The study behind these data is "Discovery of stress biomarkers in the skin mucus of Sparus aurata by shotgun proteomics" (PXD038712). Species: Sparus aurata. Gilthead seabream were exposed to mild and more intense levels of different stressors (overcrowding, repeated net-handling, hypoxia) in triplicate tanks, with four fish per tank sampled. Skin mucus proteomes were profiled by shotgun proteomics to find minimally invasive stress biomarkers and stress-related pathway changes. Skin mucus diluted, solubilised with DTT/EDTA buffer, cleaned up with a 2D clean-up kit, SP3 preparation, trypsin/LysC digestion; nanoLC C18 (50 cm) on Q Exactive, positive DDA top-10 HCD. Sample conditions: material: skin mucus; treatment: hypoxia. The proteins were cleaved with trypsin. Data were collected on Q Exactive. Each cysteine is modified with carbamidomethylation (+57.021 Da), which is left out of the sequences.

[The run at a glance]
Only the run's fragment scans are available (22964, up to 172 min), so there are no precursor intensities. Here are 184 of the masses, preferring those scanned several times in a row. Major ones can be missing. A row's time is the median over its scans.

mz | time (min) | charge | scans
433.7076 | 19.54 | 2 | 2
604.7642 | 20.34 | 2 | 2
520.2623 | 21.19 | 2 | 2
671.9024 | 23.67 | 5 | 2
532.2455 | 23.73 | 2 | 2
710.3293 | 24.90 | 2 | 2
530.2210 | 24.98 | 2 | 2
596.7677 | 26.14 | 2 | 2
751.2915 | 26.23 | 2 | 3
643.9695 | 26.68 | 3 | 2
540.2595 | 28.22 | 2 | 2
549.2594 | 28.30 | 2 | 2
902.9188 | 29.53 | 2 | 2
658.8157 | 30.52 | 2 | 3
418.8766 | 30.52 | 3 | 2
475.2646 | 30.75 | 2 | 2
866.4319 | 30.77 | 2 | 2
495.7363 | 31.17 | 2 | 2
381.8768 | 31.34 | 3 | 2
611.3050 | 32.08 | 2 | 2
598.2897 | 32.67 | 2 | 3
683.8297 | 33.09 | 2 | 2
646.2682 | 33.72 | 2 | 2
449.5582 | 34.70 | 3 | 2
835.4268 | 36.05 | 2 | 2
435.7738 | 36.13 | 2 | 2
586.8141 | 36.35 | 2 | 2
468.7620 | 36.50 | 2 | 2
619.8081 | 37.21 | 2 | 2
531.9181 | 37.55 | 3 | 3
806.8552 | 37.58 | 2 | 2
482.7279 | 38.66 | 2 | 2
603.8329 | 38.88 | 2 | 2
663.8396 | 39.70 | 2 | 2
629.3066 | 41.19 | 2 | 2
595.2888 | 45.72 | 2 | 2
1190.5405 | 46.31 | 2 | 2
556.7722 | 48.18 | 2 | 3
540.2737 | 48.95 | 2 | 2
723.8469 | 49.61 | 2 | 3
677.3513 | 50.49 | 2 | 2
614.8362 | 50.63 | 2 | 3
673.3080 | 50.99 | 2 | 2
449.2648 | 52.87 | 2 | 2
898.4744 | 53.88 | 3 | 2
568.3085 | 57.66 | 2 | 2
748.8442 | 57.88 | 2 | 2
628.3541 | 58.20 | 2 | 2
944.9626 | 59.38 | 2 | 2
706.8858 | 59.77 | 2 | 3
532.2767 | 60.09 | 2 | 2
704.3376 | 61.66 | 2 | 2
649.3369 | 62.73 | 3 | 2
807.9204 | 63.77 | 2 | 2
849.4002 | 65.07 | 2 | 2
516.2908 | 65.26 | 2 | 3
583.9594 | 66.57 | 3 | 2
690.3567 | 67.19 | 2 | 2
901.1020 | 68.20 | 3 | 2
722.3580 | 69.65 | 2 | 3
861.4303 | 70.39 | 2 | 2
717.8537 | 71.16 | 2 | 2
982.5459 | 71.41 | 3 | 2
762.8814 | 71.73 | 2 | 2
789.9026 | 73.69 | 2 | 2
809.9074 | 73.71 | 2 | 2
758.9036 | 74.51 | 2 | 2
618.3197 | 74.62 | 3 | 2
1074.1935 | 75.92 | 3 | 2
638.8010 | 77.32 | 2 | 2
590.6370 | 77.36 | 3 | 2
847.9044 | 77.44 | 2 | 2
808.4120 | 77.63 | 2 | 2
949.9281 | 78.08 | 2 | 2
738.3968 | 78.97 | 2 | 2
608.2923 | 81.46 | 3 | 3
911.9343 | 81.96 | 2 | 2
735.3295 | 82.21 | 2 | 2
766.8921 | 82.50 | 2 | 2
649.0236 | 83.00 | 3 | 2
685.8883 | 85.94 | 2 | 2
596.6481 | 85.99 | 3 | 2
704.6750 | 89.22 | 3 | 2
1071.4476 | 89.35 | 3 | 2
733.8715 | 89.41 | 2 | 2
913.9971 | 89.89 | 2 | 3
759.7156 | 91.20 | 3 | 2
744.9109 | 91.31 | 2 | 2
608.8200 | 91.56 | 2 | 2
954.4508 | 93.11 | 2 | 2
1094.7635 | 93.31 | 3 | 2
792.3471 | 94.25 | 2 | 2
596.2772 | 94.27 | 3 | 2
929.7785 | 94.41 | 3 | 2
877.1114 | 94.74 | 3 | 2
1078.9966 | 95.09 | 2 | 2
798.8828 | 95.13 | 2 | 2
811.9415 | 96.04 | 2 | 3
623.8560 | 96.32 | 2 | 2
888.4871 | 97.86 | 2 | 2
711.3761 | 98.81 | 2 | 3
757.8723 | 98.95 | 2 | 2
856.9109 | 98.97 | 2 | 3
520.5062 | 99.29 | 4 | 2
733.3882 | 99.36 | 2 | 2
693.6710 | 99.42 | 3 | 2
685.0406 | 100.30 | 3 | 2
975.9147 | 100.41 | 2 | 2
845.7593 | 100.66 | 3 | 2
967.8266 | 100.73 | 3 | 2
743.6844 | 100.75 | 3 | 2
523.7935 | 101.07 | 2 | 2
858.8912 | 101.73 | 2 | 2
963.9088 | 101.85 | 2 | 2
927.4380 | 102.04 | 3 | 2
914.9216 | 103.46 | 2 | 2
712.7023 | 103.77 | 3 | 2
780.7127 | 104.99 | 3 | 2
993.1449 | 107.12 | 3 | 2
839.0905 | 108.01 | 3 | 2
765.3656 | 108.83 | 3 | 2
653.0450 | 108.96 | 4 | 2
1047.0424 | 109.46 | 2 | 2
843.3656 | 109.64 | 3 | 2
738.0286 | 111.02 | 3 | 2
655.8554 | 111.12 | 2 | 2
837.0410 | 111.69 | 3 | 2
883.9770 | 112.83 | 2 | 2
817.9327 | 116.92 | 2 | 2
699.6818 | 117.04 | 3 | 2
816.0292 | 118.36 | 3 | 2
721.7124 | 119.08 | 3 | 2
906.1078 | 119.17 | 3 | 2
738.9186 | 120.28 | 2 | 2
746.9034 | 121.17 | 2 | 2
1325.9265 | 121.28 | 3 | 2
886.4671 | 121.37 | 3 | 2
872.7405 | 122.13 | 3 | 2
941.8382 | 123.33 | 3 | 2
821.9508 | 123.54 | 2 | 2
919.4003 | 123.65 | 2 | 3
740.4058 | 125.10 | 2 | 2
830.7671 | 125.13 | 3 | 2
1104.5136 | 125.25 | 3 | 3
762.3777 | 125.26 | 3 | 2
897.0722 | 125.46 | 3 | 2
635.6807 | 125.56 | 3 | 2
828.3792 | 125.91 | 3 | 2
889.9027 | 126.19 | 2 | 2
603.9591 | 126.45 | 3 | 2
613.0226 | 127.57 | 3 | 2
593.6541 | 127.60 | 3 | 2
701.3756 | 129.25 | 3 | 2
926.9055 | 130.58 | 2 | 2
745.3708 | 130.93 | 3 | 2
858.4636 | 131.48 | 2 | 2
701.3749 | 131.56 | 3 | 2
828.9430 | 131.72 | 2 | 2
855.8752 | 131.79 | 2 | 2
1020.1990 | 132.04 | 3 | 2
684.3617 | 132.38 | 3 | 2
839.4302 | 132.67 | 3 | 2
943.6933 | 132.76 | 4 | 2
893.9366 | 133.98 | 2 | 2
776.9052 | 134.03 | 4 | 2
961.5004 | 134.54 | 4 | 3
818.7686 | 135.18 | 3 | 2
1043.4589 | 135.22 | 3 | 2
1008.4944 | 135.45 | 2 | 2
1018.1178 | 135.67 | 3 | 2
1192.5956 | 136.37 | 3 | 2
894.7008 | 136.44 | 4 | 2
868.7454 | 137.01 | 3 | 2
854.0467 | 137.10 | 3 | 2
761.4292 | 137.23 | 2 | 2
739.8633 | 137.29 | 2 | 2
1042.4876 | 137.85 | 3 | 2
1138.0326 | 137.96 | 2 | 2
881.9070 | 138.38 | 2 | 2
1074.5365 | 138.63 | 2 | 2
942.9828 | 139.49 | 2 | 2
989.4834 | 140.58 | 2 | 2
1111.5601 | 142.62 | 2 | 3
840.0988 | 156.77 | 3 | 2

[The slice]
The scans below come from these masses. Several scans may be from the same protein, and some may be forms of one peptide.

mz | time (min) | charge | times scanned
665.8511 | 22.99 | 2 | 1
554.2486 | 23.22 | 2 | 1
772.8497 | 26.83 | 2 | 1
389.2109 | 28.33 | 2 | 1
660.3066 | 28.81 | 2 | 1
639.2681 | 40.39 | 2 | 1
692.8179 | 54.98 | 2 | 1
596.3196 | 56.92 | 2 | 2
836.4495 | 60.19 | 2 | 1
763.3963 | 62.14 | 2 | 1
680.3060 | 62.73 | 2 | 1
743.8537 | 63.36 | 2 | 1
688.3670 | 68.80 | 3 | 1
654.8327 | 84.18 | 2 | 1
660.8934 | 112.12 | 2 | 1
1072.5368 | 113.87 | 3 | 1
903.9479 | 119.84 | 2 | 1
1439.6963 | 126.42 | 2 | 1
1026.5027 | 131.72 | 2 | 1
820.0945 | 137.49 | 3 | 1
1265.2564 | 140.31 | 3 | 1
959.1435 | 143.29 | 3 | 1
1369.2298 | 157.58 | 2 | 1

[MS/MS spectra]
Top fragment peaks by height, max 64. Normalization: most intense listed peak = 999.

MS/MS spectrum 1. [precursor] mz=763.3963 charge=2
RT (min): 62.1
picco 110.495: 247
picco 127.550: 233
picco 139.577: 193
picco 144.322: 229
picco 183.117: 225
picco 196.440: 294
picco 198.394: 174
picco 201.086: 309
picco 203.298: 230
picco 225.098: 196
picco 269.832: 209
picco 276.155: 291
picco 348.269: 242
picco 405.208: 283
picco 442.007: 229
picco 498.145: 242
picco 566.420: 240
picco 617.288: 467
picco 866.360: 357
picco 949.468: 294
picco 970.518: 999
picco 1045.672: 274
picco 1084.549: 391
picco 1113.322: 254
Annotation:
- y2, 276.155
- y9, 970.518
- y10, 1084.549
- b2, 201.086
Peptide call: EAIQNPGDLALQEK
Confidence: high, 90%
Source protein: Family with sequence similarity 49 member A, like (fam49al, A0A671UHU9)

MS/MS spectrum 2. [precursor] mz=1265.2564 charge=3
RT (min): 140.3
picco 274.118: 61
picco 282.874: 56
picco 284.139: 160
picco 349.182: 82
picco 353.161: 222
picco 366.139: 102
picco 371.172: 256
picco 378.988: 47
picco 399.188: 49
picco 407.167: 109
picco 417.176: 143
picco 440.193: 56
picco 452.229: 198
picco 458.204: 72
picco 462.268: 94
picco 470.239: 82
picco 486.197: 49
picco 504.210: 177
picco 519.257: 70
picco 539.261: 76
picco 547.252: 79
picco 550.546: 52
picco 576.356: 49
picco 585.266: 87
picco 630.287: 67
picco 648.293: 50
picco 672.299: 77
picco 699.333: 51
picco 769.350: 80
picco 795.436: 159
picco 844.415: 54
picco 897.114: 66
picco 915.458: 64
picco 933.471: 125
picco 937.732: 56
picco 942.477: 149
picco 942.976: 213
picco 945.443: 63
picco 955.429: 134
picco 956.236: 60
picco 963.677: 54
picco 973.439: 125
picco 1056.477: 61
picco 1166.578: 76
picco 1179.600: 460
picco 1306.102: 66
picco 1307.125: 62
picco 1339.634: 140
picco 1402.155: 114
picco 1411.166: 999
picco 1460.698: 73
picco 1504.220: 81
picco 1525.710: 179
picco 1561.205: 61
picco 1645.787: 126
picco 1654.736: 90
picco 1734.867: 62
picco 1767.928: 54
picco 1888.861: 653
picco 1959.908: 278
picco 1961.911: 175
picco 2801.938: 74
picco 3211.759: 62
Annotation:
- y3, 349.182
- y4, 462.268
- y7, 795.436
- y11, 1179.600
- y12, 1339.634
- y13, 1525.710
- y14, 1654.736
- y16, 1888.861
- y17, 1959.908
- y25^2+, 1411.166
- y26^2+, 1460.698
- y27^2+, 1504.220
- y29^2+, 1645.787
- b3, 417.176
- b4, 504.210
- b8, 973.439
- y25-18^2+, 1402.155
- b4-18, 486.197
- b8-18, 955.429
- a8, 945.443
- internal WS, 274.118
- internal PW, 284.139
- internal WSP-18, 353.161
- internal WSP, 371.172
- internal SPWS, 458.204
- internal PWSV, 470.239
- internal PQTGY, 547.252
Peptide call: TEWSPWSVPQTGYTTLAPHEWCPGTEGYILSSR
Confidence: high, 90%
Source protein: Cytokine receptor-like factor 3 (LOC115575493, A0A671X5X8)

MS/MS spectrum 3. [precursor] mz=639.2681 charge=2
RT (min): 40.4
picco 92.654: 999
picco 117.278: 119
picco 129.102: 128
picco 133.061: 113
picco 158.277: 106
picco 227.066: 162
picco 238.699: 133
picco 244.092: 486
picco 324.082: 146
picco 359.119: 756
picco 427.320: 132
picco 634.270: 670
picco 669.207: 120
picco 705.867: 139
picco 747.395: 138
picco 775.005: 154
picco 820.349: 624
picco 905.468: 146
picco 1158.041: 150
Annotation:
- y6, 634.270
- y7, 820.349
- b2, 244.092
- b3, 359.119
- b2-17, 227.066
Peptide call: DQDVWGGNCAR
Confidence: high, 90%
Source protein: Microfibril-associated glycoprotein 4-like (LOC115578174, A0A671WQ34)

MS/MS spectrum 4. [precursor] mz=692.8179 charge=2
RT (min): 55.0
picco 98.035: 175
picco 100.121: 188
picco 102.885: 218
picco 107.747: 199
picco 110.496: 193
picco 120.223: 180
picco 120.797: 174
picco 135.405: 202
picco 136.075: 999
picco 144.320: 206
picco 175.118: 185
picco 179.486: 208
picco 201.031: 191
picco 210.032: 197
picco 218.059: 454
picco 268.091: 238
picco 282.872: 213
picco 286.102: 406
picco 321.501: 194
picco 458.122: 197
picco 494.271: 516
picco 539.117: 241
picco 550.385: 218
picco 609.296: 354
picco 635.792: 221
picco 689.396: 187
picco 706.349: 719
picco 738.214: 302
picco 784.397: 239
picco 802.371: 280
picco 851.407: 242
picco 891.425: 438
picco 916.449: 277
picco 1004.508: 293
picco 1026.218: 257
Annotation:
- y1, 175.118
- y4, 494.271
- y5, 609.296
- y6, 706.349
- y8, 891.425
- y9, 1004.508
- b2, 218.059
- Imm-Y, 136.075
Peptide call: GCYLANPN(+0.98)GVYR
Confidence: very high, 99%
Source protein: Microfibril-associated glycoprotein 4-like (LOC115578174, A0A671WQ34)

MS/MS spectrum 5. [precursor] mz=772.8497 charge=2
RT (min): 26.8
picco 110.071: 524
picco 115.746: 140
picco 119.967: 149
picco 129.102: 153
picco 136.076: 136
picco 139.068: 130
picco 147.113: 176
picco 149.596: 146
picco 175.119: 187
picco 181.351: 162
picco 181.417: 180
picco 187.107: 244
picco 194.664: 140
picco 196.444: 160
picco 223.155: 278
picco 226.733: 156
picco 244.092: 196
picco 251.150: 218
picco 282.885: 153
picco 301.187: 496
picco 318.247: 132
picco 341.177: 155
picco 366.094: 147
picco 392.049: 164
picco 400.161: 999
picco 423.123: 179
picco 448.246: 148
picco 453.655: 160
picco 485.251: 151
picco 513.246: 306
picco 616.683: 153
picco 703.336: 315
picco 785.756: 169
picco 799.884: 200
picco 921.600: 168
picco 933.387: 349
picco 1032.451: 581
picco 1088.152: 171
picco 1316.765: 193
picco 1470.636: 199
Annotation:
- y1, 147.113
- y3, 301.187
- y7, 703.336
- y9, 933.387
- y10, 1032.451
- b3, 400.161
- b4, 513.246
- y1-18, 129.102
- y2-17, 187.107
- a4, 485.251
- internal HI-28, 223.155
- internal HI, 251.150
- Imm-H, 110.071
Peptide call: FDHIVDDSSNNPGK
Confidence: high, 90%
Source protein: Hexokinase-2 (hk2, A0A671Y8X4)

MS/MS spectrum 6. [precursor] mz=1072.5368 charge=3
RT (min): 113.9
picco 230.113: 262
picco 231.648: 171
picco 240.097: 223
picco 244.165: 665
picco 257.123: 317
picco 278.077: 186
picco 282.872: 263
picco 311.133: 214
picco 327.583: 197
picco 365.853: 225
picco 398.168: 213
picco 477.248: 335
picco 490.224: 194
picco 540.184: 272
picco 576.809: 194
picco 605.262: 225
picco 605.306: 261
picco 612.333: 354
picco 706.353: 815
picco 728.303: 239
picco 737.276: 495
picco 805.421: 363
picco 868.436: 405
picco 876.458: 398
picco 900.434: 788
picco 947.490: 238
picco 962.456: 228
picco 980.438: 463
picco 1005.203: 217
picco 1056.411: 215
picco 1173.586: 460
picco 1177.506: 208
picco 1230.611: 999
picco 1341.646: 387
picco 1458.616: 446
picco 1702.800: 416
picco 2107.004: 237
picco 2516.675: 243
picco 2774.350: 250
Annotation:
- y4, 477.248
- y5, 605.306
- y6, 706.353
- y7, 805.421
- y8, 876.458
- y9, 947.490
- y11, 1173.586
- y12, 1230.611
- y16, 1702.800
- b3, 230.113
- y13-17, 1341.646
- b7-18, 612.333
Peptide call: ASAVSTILGLQDTQQDTQQGPEAAVTQGCIK
Confidence: high, 90%
Source protein: Si:dkeyp-69e1.8 (si:dkeyp-69e1.8, A0A671YPB5)

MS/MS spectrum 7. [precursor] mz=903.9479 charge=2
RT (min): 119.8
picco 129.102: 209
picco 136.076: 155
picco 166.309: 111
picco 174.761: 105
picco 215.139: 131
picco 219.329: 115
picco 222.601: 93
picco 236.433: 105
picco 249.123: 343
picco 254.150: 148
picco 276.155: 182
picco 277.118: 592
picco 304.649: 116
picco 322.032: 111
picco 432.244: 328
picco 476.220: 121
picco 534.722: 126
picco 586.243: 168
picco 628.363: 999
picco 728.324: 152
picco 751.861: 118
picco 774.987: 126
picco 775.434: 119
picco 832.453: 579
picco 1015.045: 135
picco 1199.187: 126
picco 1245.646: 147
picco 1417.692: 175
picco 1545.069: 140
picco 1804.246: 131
Annotation:
- y2, 276.155
- y4, 432.244
- y6, 628.363
- y7, 775.434
- y8, 832.453
- y12, 1245.646
- y14, 1417.692
- b2, 277.118
- y1-18, 129.102
- a2, 249.123
- internal PVG, 254.150
Peptide call: FEIGDGENLGFPVGVEK
Confidence: very high, 99%
Source protein: peptidylprolyl isomerase (FKBP4, A0A671VQE1)

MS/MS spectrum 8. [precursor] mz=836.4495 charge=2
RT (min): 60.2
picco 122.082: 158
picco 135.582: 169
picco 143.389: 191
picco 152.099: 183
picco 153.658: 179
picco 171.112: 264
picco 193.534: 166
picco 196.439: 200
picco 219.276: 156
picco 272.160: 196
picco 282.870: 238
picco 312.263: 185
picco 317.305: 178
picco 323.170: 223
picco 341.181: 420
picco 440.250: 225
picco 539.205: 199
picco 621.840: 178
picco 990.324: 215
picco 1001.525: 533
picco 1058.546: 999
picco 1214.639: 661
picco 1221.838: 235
Annotation:
- y10, 1001.525
- y11, 1058.546
- y13, 1214.639
- b2, 171.112
- b3, 272.160
- b4-18, 341.181
- b5-18, 440.250
Peptide call: AVTSVGVGPANEVSGSIK
Confidence: high, 90%
Source protein: NACHT domain-containing protein (A0A671WF72)

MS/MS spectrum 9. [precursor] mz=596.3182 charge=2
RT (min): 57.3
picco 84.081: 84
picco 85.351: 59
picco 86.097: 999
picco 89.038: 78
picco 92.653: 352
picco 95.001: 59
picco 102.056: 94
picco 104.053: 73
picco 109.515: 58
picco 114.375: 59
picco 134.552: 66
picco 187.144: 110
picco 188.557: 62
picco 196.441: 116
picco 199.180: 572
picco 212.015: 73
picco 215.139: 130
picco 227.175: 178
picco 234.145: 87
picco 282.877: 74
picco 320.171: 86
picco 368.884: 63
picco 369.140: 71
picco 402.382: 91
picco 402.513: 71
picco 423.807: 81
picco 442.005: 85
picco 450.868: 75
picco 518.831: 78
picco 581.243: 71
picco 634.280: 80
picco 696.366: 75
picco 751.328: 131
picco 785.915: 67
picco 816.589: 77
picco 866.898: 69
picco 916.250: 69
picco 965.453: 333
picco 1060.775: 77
Annotation:
- y2, 234.145
- y6, 751.328
- y8, 965.453
- b2, 227.175
- a2, 199.180
- internal IT-28, 187.144
- internal IT, 215.139
- Imm-K-17, 84.081
- Imm-L/I, 86.097
- Imm-E, 102.056
- Imm-M, 104.053
Peptide call: IITLEEQMSK
Confidence: high, 90%
Source protein: Coronin (CORO1C, A0A671X2Y6)

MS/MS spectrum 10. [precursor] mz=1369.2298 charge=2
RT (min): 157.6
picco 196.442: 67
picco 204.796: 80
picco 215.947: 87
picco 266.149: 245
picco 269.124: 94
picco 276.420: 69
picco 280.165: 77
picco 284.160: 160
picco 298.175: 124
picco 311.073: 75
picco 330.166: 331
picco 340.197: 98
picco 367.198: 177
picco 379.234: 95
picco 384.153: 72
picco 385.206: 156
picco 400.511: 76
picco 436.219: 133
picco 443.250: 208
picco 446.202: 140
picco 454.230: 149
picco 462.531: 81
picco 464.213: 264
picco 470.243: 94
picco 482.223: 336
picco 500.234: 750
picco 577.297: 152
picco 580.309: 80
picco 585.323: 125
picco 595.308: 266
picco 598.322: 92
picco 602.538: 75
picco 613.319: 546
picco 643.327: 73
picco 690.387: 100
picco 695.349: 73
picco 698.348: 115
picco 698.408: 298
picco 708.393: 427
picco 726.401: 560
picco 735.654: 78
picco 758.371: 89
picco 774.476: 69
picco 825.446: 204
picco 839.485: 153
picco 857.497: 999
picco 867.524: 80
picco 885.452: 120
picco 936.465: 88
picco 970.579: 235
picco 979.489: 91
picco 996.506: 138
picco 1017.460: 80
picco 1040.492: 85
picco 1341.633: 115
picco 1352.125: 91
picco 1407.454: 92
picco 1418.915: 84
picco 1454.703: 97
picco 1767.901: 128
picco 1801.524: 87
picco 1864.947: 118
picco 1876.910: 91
Annotation:
- y8, 857.497
- y9, 970.579
- b3, 269.124
- b7, 698.348
- b10, 996.506
- b13, 1341.633
- b14, 1454.703
- b17, 1767.901
- y8-18, 839.485
- b10-17, 979.489
- internal PSV-18, 266.149
- internal PVT-18, 280.165
- internal PSV, 284.160
- internal PVT, 298.175
- internal IES, 330.166
- internal PSVT, 385.206
- internal TDLL, 443.250
- internal PSVTD, 500.234
- internal PVTQTA, 598.322
- internal PSVTDL, 613.319
Peptide call: GNPVTQTANIESELAELLPSVTDLLL
Confidence: high, 90%
Source protein: Geranylgeranyl transferase type-2 subunit alpha (RABGGTA, A0A671TXI9)

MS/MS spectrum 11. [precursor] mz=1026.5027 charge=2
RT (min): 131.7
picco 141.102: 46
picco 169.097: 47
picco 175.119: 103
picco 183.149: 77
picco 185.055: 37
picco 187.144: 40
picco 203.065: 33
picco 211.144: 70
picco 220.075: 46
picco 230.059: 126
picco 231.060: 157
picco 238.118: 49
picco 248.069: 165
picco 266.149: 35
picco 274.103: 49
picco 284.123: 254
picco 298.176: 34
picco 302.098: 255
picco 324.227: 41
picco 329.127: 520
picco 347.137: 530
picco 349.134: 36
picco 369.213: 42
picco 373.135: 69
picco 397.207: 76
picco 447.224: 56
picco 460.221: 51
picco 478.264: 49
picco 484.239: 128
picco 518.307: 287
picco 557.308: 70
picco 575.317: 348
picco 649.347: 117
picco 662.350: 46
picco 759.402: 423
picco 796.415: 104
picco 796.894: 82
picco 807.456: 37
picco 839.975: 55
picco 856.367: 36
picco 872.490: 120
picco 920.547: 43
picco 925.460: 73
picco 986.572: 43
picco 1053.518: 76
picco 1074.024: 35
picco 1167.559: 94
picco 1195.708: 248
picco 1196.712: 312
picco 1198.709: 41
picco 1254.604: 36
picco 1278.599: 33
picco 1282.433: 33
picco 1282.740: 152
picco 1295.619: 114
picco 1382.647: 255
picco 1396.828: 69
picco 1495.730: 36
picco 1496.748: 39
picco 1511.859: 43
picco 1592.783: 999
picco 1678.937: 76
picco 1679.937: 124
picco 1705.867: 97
Annotation:
- y1, 175.119
- y4, 518.307
- y5, 649.347
- y6, 796.415
- y7, 925.460
- y8, 1053.518
- y9, 1167.559
- y10, 1295.619
- y11, 1382.647
- y12, 1495.730
- y13, 1592.783
- y13^2+, 796.894
- y14, 1705.867
- b2, 248.069
- b3, 347.137
- b4, 460.221
- y10-17, 1278.599
- b2-18, 230.059
- b3-18, 329.127
- a2, 220.075
- internal LP-28, 183.149
- internal LP, 211.144
- internal PLS, 298.176
- internal LPL, 324.227
Peptide call: CSVLPLSQNQEFMPFVR
Confidence: very high, 99%
Source protein: Glycine--tRNA ligase (GARS1, A0A671WEN4)
Another precursor seems to contribute: DDAAPADLSPILLPSPPAYK [z=2] - b2 231.060, b3 302.098, b4 373.135, y4 478.264, y5 575.317, y6 662.350, y7 759.402, b9 856.367, y8 872.490, y11 1195.708, y12 1282.740, y16 1678.937

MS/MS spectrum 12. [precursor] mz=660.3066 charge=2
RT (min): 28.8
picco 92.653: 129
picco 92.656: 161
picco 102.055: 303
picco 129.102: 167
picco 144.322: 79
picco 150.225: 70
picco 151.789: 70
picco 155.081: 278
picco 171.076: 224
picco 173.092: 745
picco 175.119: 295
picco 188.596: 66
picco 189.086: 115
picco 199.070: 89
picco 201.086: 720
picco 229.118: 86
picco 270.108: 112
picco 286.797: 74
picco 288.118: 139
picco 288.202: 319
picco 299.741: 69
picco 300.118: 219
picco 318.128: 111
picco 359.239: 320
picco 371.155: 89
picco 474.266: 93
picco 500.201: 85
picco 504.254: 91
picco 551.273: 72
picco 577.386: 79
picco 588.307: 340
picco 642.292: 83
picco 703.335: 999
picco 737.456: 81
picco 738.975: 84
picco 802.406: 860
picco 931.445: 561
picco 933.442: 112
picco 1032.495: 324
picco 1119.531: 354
Annotation:
- y1, 175.119
- y3, 359.239
- y4, 474.266
- y5, 588.307
- y6, 703.335
- y7, 802.406
- y8, 931.445
- y9, 1032.495
- y10, 1119.531
- b2, 201.086
- b3, 288.118
- b3-18, 270.108
- b4-18, 371.155
- b5-18, 500.201
- a2, 173.092
- internal ST-18, 171.076
- internal ST, 189.086
- internal EV, 229.118
- internal EST-18, 300.118
- internal EST, 318.128
- Imm-E, 102.055
Peptide call: AESTEVDNDLAR
Confidence: very high, 99%
Source protein: Annexin (LOC115592787, A0A671XRZ8)

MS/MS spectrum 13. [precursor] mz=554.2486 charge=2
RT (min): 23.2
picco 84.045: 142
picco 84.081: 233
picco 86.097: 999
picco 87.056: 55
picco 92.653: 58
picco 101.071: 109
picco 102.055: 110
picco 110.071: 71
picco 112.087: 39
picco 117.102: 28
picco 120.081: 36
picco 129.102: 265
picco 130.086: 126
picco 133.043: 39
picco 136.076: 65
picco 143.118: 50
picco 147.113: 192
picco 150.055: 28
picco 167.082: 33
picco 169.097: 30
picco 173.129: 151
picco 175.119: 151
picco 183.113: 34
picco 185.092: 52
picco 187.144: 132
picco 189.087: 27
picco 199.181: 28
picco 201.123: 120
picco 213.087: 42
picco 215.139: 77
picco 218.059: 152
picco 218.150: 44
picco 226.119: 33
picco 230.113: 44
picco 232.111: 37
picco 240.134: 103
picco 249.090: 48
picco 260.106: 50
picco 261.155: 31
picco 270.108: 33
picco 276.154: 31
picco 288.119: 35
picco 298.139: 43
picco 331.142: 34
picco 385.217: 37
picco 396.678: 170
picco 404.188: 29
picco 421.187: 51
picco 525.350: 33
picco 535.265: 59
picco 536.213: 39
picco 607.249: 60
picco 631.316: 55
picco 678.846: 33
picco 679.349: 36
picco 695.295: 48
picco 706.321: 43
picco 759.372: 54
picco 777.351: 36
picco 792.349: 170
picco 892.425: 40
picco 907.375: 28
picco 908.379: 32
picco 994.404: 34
Annotation:
- y1, 147.113
- y2, 261.155
- y3, 421.187
- y4, 536.213
- y5, 607.249
- y6, 706.321
- y7, 777.351
- b2, 218.059
- b3, 331.142
- y1-18, 129.102
- y1-17, 130.086
- Imm-K-17, 84.081
- Imm-L/I, 86.097
- Imm-N, 87.056
- Imm-C(cam), 133.043
Peptide call: GCLAVADCNK
Confidence: very high, 99%
Source protein: Lymphocyte antigen-6, epidermis (spaca4l, A0A671X4Y4)
Another precursor seems to contribute: ISDPCCTVR [z=2] - y1 175.119, b2 201.123, y4 535.265, y5 695.295, y6 792.349, y7 907.375, y8 994.404

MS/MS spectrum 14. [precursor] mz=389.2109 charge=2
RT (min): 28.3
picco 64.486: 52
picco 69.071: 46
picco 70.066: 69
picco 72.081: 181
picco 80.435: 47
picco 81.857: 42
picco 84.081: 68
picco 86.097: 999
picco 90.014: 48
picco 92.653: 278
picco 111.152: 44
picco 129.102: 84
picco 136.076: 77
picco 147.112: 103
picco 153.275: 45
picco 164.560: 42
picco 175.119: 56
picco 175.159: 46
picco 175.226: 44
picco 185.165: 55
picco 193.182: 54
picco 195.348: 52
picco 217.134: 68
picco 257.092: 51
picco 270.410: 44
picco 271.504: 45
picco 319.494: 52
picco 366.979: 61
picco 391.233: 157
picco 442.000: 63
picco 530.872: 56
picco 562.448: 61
Annotation: no ion series assigned
Peptide call: none found

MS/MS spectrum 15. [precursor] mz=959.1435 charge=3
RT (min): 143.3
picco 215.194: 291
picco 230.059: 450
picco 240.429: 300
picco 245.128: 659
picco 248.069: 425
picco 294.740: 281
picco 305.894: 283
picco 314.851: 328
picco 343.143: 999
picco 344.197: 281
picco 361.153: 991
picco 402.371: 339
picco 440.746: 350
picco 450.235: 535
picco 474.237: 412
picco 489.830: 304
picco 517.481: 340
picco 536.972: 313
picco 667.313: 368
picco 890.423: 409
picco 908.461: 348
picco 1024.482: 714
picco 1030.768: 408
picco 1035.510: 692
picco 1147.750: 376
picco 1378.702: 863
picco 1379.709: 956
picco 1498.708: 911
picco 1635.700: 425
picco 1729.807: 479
Annotation:
- y4, 450.235
- y9, 1035.510
- y12, 1378.702
- b2, 248.069
- b3, 361.153
- b4, 474.237
- b8, 908.461
- y8-17, 890.423
- b2-18, 230.059
- b3-18, 343.143
- internal PF, 245.128
- internal PFV, 344.197
- y12 isotope, 1379.709
Peptide call: CSILPLSHNQEFAPFVQQLSEAMTK
Confidence: high, 90%
Source protein: a variant or close relative of Glycine--tRNA ligase (GARS1, A0A671WEN4)

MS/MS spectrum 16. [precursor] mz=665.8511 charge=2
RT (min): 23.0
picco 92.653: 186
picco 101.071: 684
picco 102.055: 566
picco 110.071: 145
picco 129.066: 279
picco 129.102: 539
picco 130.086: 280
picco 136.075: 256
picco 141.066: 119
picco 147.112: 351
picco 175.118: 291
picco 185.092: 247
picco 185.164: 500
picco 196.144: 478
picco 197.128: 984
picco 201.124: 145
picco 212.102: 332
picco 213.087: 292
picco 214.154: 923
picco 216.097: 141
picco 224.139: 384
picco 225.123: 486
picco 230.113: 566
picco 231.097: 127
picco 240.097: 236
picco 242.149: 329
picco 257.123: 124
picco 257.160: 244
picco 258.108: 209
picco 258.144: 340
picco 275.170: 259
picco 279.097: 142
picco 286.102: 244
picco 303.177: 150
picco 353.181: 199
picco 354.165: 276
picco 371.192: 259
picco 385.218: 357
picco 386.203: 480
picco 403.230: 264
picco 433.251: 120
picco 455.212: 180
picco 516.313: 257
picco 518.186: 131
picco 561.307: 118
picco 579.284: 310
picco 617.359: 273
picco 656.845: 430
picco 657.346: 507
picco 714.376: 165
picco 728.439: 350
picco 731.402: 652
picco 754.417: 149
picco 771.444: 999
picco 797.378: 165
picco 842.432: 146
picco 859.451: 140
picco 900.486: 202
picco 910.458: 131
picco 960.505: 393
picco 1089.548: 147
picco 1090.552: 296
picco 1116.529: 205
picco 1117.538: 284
Annotation:
- y1, 147.112
- y2, 275.170
- y3, 403.230
- y4, 516.313
- y5, 617.359
- y6, 731.402
- y7, 859.451
- y8, 960.505
- y9, 1089.548
- b2, 242.149
- b3, 371.192
- y1-18, 129.102
- y1-17, 130.086
- y2-18, 257.160
- y2-17, 258.144
- y3-18, 385.218
- y3-17, 386.203
- y6-17, 714.376
- y7-17, 842.432
- b2-18, 224.139
- b2-17, 225.123
- b3-18, 353.181
- b3-17, 354.165
- b4-17, 455.212
- b7-18, 797.378
- b8-18, 910.458
- a1, 101.071
- a2, 214.154
- parent-18^2+, 656.845
- internal TQ-18, 212.102
- internal ET-18, 213.087
- internal NT, 216.097
- internal TQ, 230.113
- internal ET, 231.097
- internal QQ, 257.123
- Imm-E, 102.055
- parent-18^2+ isotope, 657.346
Peptide call: QLETQNTLQQK
Confidence: very high, 99%
Source protein: Translocated promoter region, nuclear basket protein (TPR, A0A671VJL2)

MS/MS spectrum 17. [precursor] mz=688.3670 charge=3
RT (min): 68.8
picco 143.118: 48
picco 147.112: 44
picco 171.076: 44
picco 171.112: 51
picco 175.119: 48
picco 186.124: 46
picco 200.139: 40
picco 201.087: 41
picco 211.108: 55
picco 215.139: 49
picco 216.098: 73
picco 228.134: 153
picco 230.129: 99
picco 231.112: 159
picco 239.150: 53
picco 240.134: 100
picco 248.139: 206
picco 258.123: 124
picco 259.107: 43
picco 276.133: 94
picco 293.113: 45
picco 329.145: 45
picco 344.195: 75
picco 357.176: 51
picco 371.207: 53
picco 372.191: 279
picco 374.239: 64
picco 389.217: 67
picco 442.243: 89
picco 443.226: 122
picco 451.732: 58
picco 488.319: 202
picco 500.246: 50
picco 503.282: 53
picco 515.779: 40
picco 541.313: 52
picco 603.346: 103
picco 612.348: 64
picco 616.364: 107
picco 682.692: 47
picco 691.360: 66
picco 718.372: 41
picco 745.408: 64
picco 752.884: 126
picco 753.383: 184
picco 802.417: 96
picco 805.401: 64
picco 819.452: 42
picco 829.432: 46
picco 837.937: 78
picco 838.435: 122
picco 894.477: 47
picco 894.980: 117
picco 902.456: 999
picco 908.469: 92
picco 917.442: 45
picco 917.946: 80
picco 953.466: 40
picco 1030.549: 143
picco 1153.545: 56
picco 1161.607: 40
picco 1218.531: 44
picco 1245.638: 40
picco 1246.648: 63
Annotation:
- y1, 175.119
- y4, 488.319
- y5, 603.346
- y6, 718.372
- y7, 805.401
- y8, 902.456
- y8^2+, 451.732
- y9, 1030.549
- y9^2+, 515.779
- y11, 1245.638
- y14^2+, 752.884
- y15^2+, 802.417
- b2, 276.133
- b3, 389.217
- y3-18^2+, 186.124
- b2-18, 258.123
- b2-17, 259.107
- b3-18, 371.207
- b3-17, 372.191
- b4-18, 442.243
- b4-17, 443.226
- b5-18, 541.313
- b6-18, 612.348
- a2, 248.139
- parent-17^3+, 682.692
- internal AV-28, 143.118
- internal AV, 171.112
- internal LT, 215.139
- internal SQ, 216.098
- internal SQK, 344.195
- y14^2+ isotope, 753.383
Peptide call: QFLAVASTSQKPSDDVLTR
Confidence: very high, 99%
Source protein: CAP, adenylate cyclase-associated protein 1 (yeast) (CAP1, A0A671UB66)
Another precursor seems to contribute: VQVERDPEAEYEIENLK [z=3] - y1 147.112, b2 228.134, y3 374.239, y4 503.282, y5 616.364, y6 745.408, y7 908.469, b8 953.466, b10 1153.545

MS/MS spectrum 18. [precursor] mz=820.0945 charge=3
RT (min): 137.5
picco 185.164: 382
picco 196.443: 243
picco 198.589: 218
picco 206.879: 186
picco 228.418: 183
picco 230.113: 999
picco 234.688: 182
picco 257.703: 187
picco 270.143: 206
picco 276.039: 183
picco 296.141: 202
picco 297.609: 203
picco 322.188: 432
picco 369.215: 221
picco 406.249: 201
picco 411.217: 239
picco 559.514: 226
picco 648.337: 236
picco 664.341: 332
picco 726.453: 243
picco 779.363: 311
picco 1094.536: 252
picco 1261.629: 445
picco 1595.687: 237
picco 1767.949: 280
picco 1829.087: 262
Annotation:
- y2, 322.188
- y5, 664.341
- y6, 779.363
- y9, 1094.536
- a2, 185.164
- internal PTA, 270.143
- internal PTAV, 369.215
Peptide call: IVEEPTAVVSPEITTIDLNDFR
Confidence: low, 60%
Could also be: something else - low, 40%
Source protein: Polypeptide N-acetylgalactosaminyltransferase (galnt6, A0A671XSC1), if the peptide is right

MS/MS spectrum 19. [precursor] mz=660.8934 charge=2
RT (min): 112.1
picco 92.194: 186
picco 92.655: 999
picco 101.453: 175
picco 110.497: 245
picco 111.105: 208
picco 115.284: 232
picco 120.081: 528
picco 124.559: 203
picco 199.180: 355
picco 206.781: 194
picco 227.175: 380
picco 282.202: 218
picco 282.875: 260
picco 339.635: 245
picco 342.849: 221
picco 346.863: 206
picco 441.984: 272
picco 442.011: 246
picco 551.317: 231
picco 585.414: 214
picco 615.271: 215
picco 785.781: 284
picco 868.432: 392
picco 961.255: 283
Annotation:
- y5, 551.317
- y8, 868.432
- b2, 227.175
- a2, 199.180
- Imm-F, 120.081
Peptide call: LLLISETGVFTK
Confidence: high, 90%
Source protein: Arachidonate 12-lipoxygenase, 12R-type-like (LOC115592157, A0A671WZH0)

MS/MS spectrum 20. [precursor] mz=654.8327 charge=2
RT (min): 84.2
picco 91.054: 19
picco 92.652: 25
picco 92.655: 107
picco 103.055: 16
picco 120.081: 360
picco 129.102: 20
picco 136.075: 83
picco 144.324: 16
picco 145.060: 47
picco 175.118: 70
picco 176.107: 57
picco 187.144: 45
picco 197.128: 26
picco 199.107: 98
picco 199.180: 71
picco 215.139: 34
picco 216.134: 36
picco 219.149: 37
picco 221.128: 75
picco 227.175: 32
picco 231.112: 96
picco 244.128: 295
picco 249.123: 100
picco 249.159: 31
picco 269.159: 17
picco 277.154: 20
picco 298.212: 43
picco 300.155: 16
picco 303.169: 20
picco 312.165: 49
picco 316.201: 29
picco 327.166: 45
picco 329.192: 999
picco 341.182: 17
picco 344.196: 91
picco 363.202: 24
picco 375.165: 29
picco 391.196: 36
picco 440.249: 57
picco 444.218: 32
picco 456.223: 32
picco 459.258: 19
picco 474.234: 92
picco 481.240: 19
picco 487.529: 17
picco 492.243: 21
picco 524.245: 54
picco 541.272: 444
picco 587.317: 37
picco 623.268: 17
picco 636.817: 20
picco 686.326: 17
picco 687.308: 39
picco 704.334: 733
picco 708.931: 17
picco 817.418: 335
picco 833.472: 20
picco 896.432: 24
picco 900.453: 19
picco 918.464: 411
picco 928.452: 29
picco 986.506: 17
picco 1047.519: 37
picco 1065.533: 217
Annotation:
- y1, 175.118
- y3, 329.192
- y4, 444.218
- y5, 541.272
- y6, 704.334
- y7, 817.418
- y8, 918.464
- y9, 1065.533
- b2, 145.060
- b3, 244.128
- b4, 391.196
- b5, 492.243
- y3-17, 312.165
- y5-17, 524.245
- y6-18, 686.326
- y6-17, 687.308
- y8-18, 900.453
- y9-18, 1047.519
- b5-18, 474.234
- b6-18, 587.317
- a3, 216.134
- a4, 363.202
- internal TI-28, 187.144
- internal TI-18, 197.128
- internal TI, 215.139
- internal FT-28, 221.128
- internal FT-18, 231.112
- internal FT, 249.123
- internal IY-28, 249.159
- internal IY, 277.154
- Imm-F, 120.081
- Imm-Y, 136.075
Peptide call: SGVFTIYPDGPR
Confidence: very high, 99%
Source protein: Microfibril-associated glycoprotein 4-like (LOC115578174, A0A671WQ34)

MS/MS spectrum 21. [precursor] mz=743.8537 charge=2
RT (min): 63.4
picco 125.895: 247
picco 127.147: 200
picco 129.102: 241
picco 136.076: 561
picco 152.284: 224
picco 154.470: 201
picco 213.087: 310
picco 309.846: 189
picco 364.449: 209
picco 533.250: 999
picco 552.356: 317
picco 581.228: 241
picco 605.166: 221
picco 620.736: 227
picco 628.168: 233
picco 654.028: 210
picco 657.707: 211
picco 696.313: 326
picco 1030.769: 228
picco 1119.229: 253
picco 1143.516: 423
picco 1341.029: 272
Annotation:
- y4, 533.250
- y5, 696.313
- y9, 1143.516
- b2-18, 213.087
- Imm-Y, 136.076
Peptide call: ETLGYQVYPTCR
Confidence: high, 90%
Source protein: Nardilysin b (N-arginine dibasic convertase) (NRDC, A0A671VPY5)

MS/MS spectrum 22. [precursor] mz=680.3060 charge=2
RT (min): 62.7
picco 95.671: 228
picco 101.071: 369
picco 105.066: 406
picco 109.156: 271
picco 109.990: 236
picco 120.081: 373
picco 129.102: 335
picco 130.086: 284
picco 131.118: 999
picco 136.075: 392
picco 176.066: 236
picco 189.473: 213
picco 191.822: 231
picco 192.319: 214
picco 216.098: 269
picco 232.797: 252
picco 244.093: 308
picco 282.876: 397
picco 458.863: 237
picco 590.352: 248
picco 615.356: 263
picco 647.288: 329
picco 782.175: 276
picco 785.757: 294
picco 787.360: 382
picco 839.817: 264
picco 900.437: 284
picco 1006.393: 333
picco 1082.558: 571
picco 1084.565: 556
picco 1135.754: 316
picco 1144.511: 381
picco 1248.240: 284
Annotation:
- y6, 787.360
- y7, 900.437
- y9, 1144.511
- b2, 216.098
- y1-18, 129.102
- y1-17, 130.086
- Imm-Q, 101.071
- Imm-F, 120.081
- Imm-Y, 136.075
Peptide call: SQDELENYSFK
Confidence: high, 90%
Source protein: Epidermal growth factor receptor kinase substrate 8-like protein 1 (LOC115571062, A0A671W3Y2)

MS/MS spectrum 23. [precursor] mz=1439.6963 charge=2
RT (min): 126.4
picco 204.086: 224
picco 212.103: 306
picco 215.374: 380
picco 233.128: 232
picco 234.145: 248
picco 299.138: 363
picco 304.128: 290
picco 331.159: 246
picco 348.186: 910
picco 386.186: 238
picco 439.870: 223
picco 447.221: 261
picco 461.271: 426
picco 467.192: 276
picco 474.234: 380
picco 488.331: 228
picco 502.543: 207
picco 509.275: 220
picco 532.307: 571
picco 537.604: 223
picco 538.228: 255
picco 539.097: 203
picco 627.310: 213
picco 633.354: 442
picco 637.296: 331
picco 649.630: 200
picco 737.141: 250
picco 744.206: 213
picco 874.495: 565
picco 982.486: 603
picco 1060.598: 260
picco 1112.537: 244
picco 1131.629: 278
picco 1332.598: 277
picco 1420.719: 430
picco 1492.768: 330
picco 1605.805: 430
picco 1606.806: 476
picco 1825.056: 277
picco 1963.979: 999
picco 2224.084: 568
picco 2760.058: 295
Annotation:
- y2, 234.145
- y3, 348.186
- y4, 461.271
- y5, 532.307
- y6, 633.354
- y8, 874.495
- y10, 1060.598
- y11, 1131.629
- y14, 1420.719
- y16, 1605.805
- y19, 1963.979
- y19^2+, 982.486
- y21, 2224.084
- y21^2+, 1112.537
- y3-17, 331.159
- b4-18, 467.192
- b6-18, 637.296
- a2, 299.138
- internal PN, 212.103
- y16 isotope, 1606.806
Peptide call: YYGTVAPYPNFNASSDASVLQTAINSK
Confidence: high, 90%
Source protein: Annexin (LOC115592787, A0A671XRZ8)

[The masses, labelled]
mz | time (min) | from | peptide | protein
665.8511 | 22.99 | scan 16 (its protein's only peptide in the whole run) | QLETQNTLQQK | TPR (rests on one peptide)
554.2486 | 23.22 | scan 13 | GCLAVADCNK | spaca4l
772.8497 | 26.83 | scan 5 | FDHIVDDSSNNPGK | hk2
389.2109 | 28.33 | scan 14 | unlabelled | -
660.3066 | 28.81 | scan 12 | AESTEVDNDLAR | Annexin (A0A671XRZ8)
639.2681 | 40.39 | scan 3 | DQDVWGGNCAR | Microfibril-associated glycoprotein 4-like (A0A671WQ34)
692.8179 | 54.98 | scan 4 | GCYLANPN(+0.98)GVYR | Microfibril-associated glycoprotein 4-like (A0A671WQ34)
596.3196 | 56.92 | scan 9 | IITLEEQMSK | CORO1C
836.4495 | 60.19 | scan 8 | AVTSVGVGPANEVSGSIK | NACHT domain-containing protein (A0A671WF72)
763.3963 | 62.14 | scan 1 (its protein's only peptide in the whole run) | EAIQNPGDLALQEK | fam49al (rests on one peptide)
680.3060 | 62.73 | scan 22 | SQDELENYSFK | Epidermal growth factor receptor kinase substrate 8-like protein 1 (A0A671W3Y2)
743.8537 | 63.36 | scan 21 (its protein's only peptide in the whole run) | ETLGYQVYPTCR | NRDC (rests on one peptide)
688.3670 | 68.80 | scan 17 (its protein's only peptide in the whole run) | QFLAVASTSQKPSDDVLTR | CAP1 (rests on one peptide)
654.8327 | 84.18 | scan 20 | SGVFTIYPDGPR | Microfibril-associated glycoprotein 4-like (A0A671WQ34)
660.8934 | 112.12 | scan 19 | LLLISETGVFTK | Arachidonate 12-lipoxygenase, 12R-type-like (A0A671WZH0)
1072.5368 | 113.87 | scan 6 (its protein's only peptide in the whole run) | ASAVSTILGLQDTQQDTQQGPEAAVTQGCIK | si:dkeyp-69e1.8 (rests on one peptide)
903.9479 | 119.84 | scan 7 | FEIGDGENLGFPVGVEK | FKBP4
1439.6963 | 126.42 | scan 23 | YYGTVAPYPNFNASSDASVLQTAINSK | Annexin (A0A671XRZ8)
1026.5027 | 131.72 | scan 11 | CSVLPLSQNQEFMPFVR | GARS1
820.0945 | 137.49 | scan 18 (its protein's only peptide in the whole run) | IVEEPTAVVSPEITTIDLNDFR (uncertain) | galnt6, if the peptide is right (rests on one peptide)
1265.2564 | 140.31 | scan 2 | TEWSPWSVPQTGYTTLAPHEWCPGTEGYILSSR | Cytokine receptor-like factor 3 (A0A671X5X8)
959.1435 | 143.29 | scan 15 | CSILPLSHNQEFAPFVQQLSEAMTK | a variant or close relative of GARS1
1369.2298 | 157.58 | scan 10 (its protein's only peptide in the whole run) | GNPVTQTANIESELAELLPSVTDLLL | RABGGTA (rests on one peptide)

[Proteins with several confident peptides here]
- Scans 3, 4 and 20: 3 peptides of Microfibril-associated glycoprotein 4-like (LOC115578174, A0A671WQ34). These scans cover residues 37-48, 171-181 and 191-202 of its 237 residues.
- Scans 11 and 15: 2 peptides of Glycine--tRNA ligase (GARS1, A0A671WEN4) or of its close relatives.
- Scans 12 and 23: 2 peptides of Annexin (LOC115592787, A0A671XRZ8). These scans cover residues 32-58 and 189-200 of its 346 residues.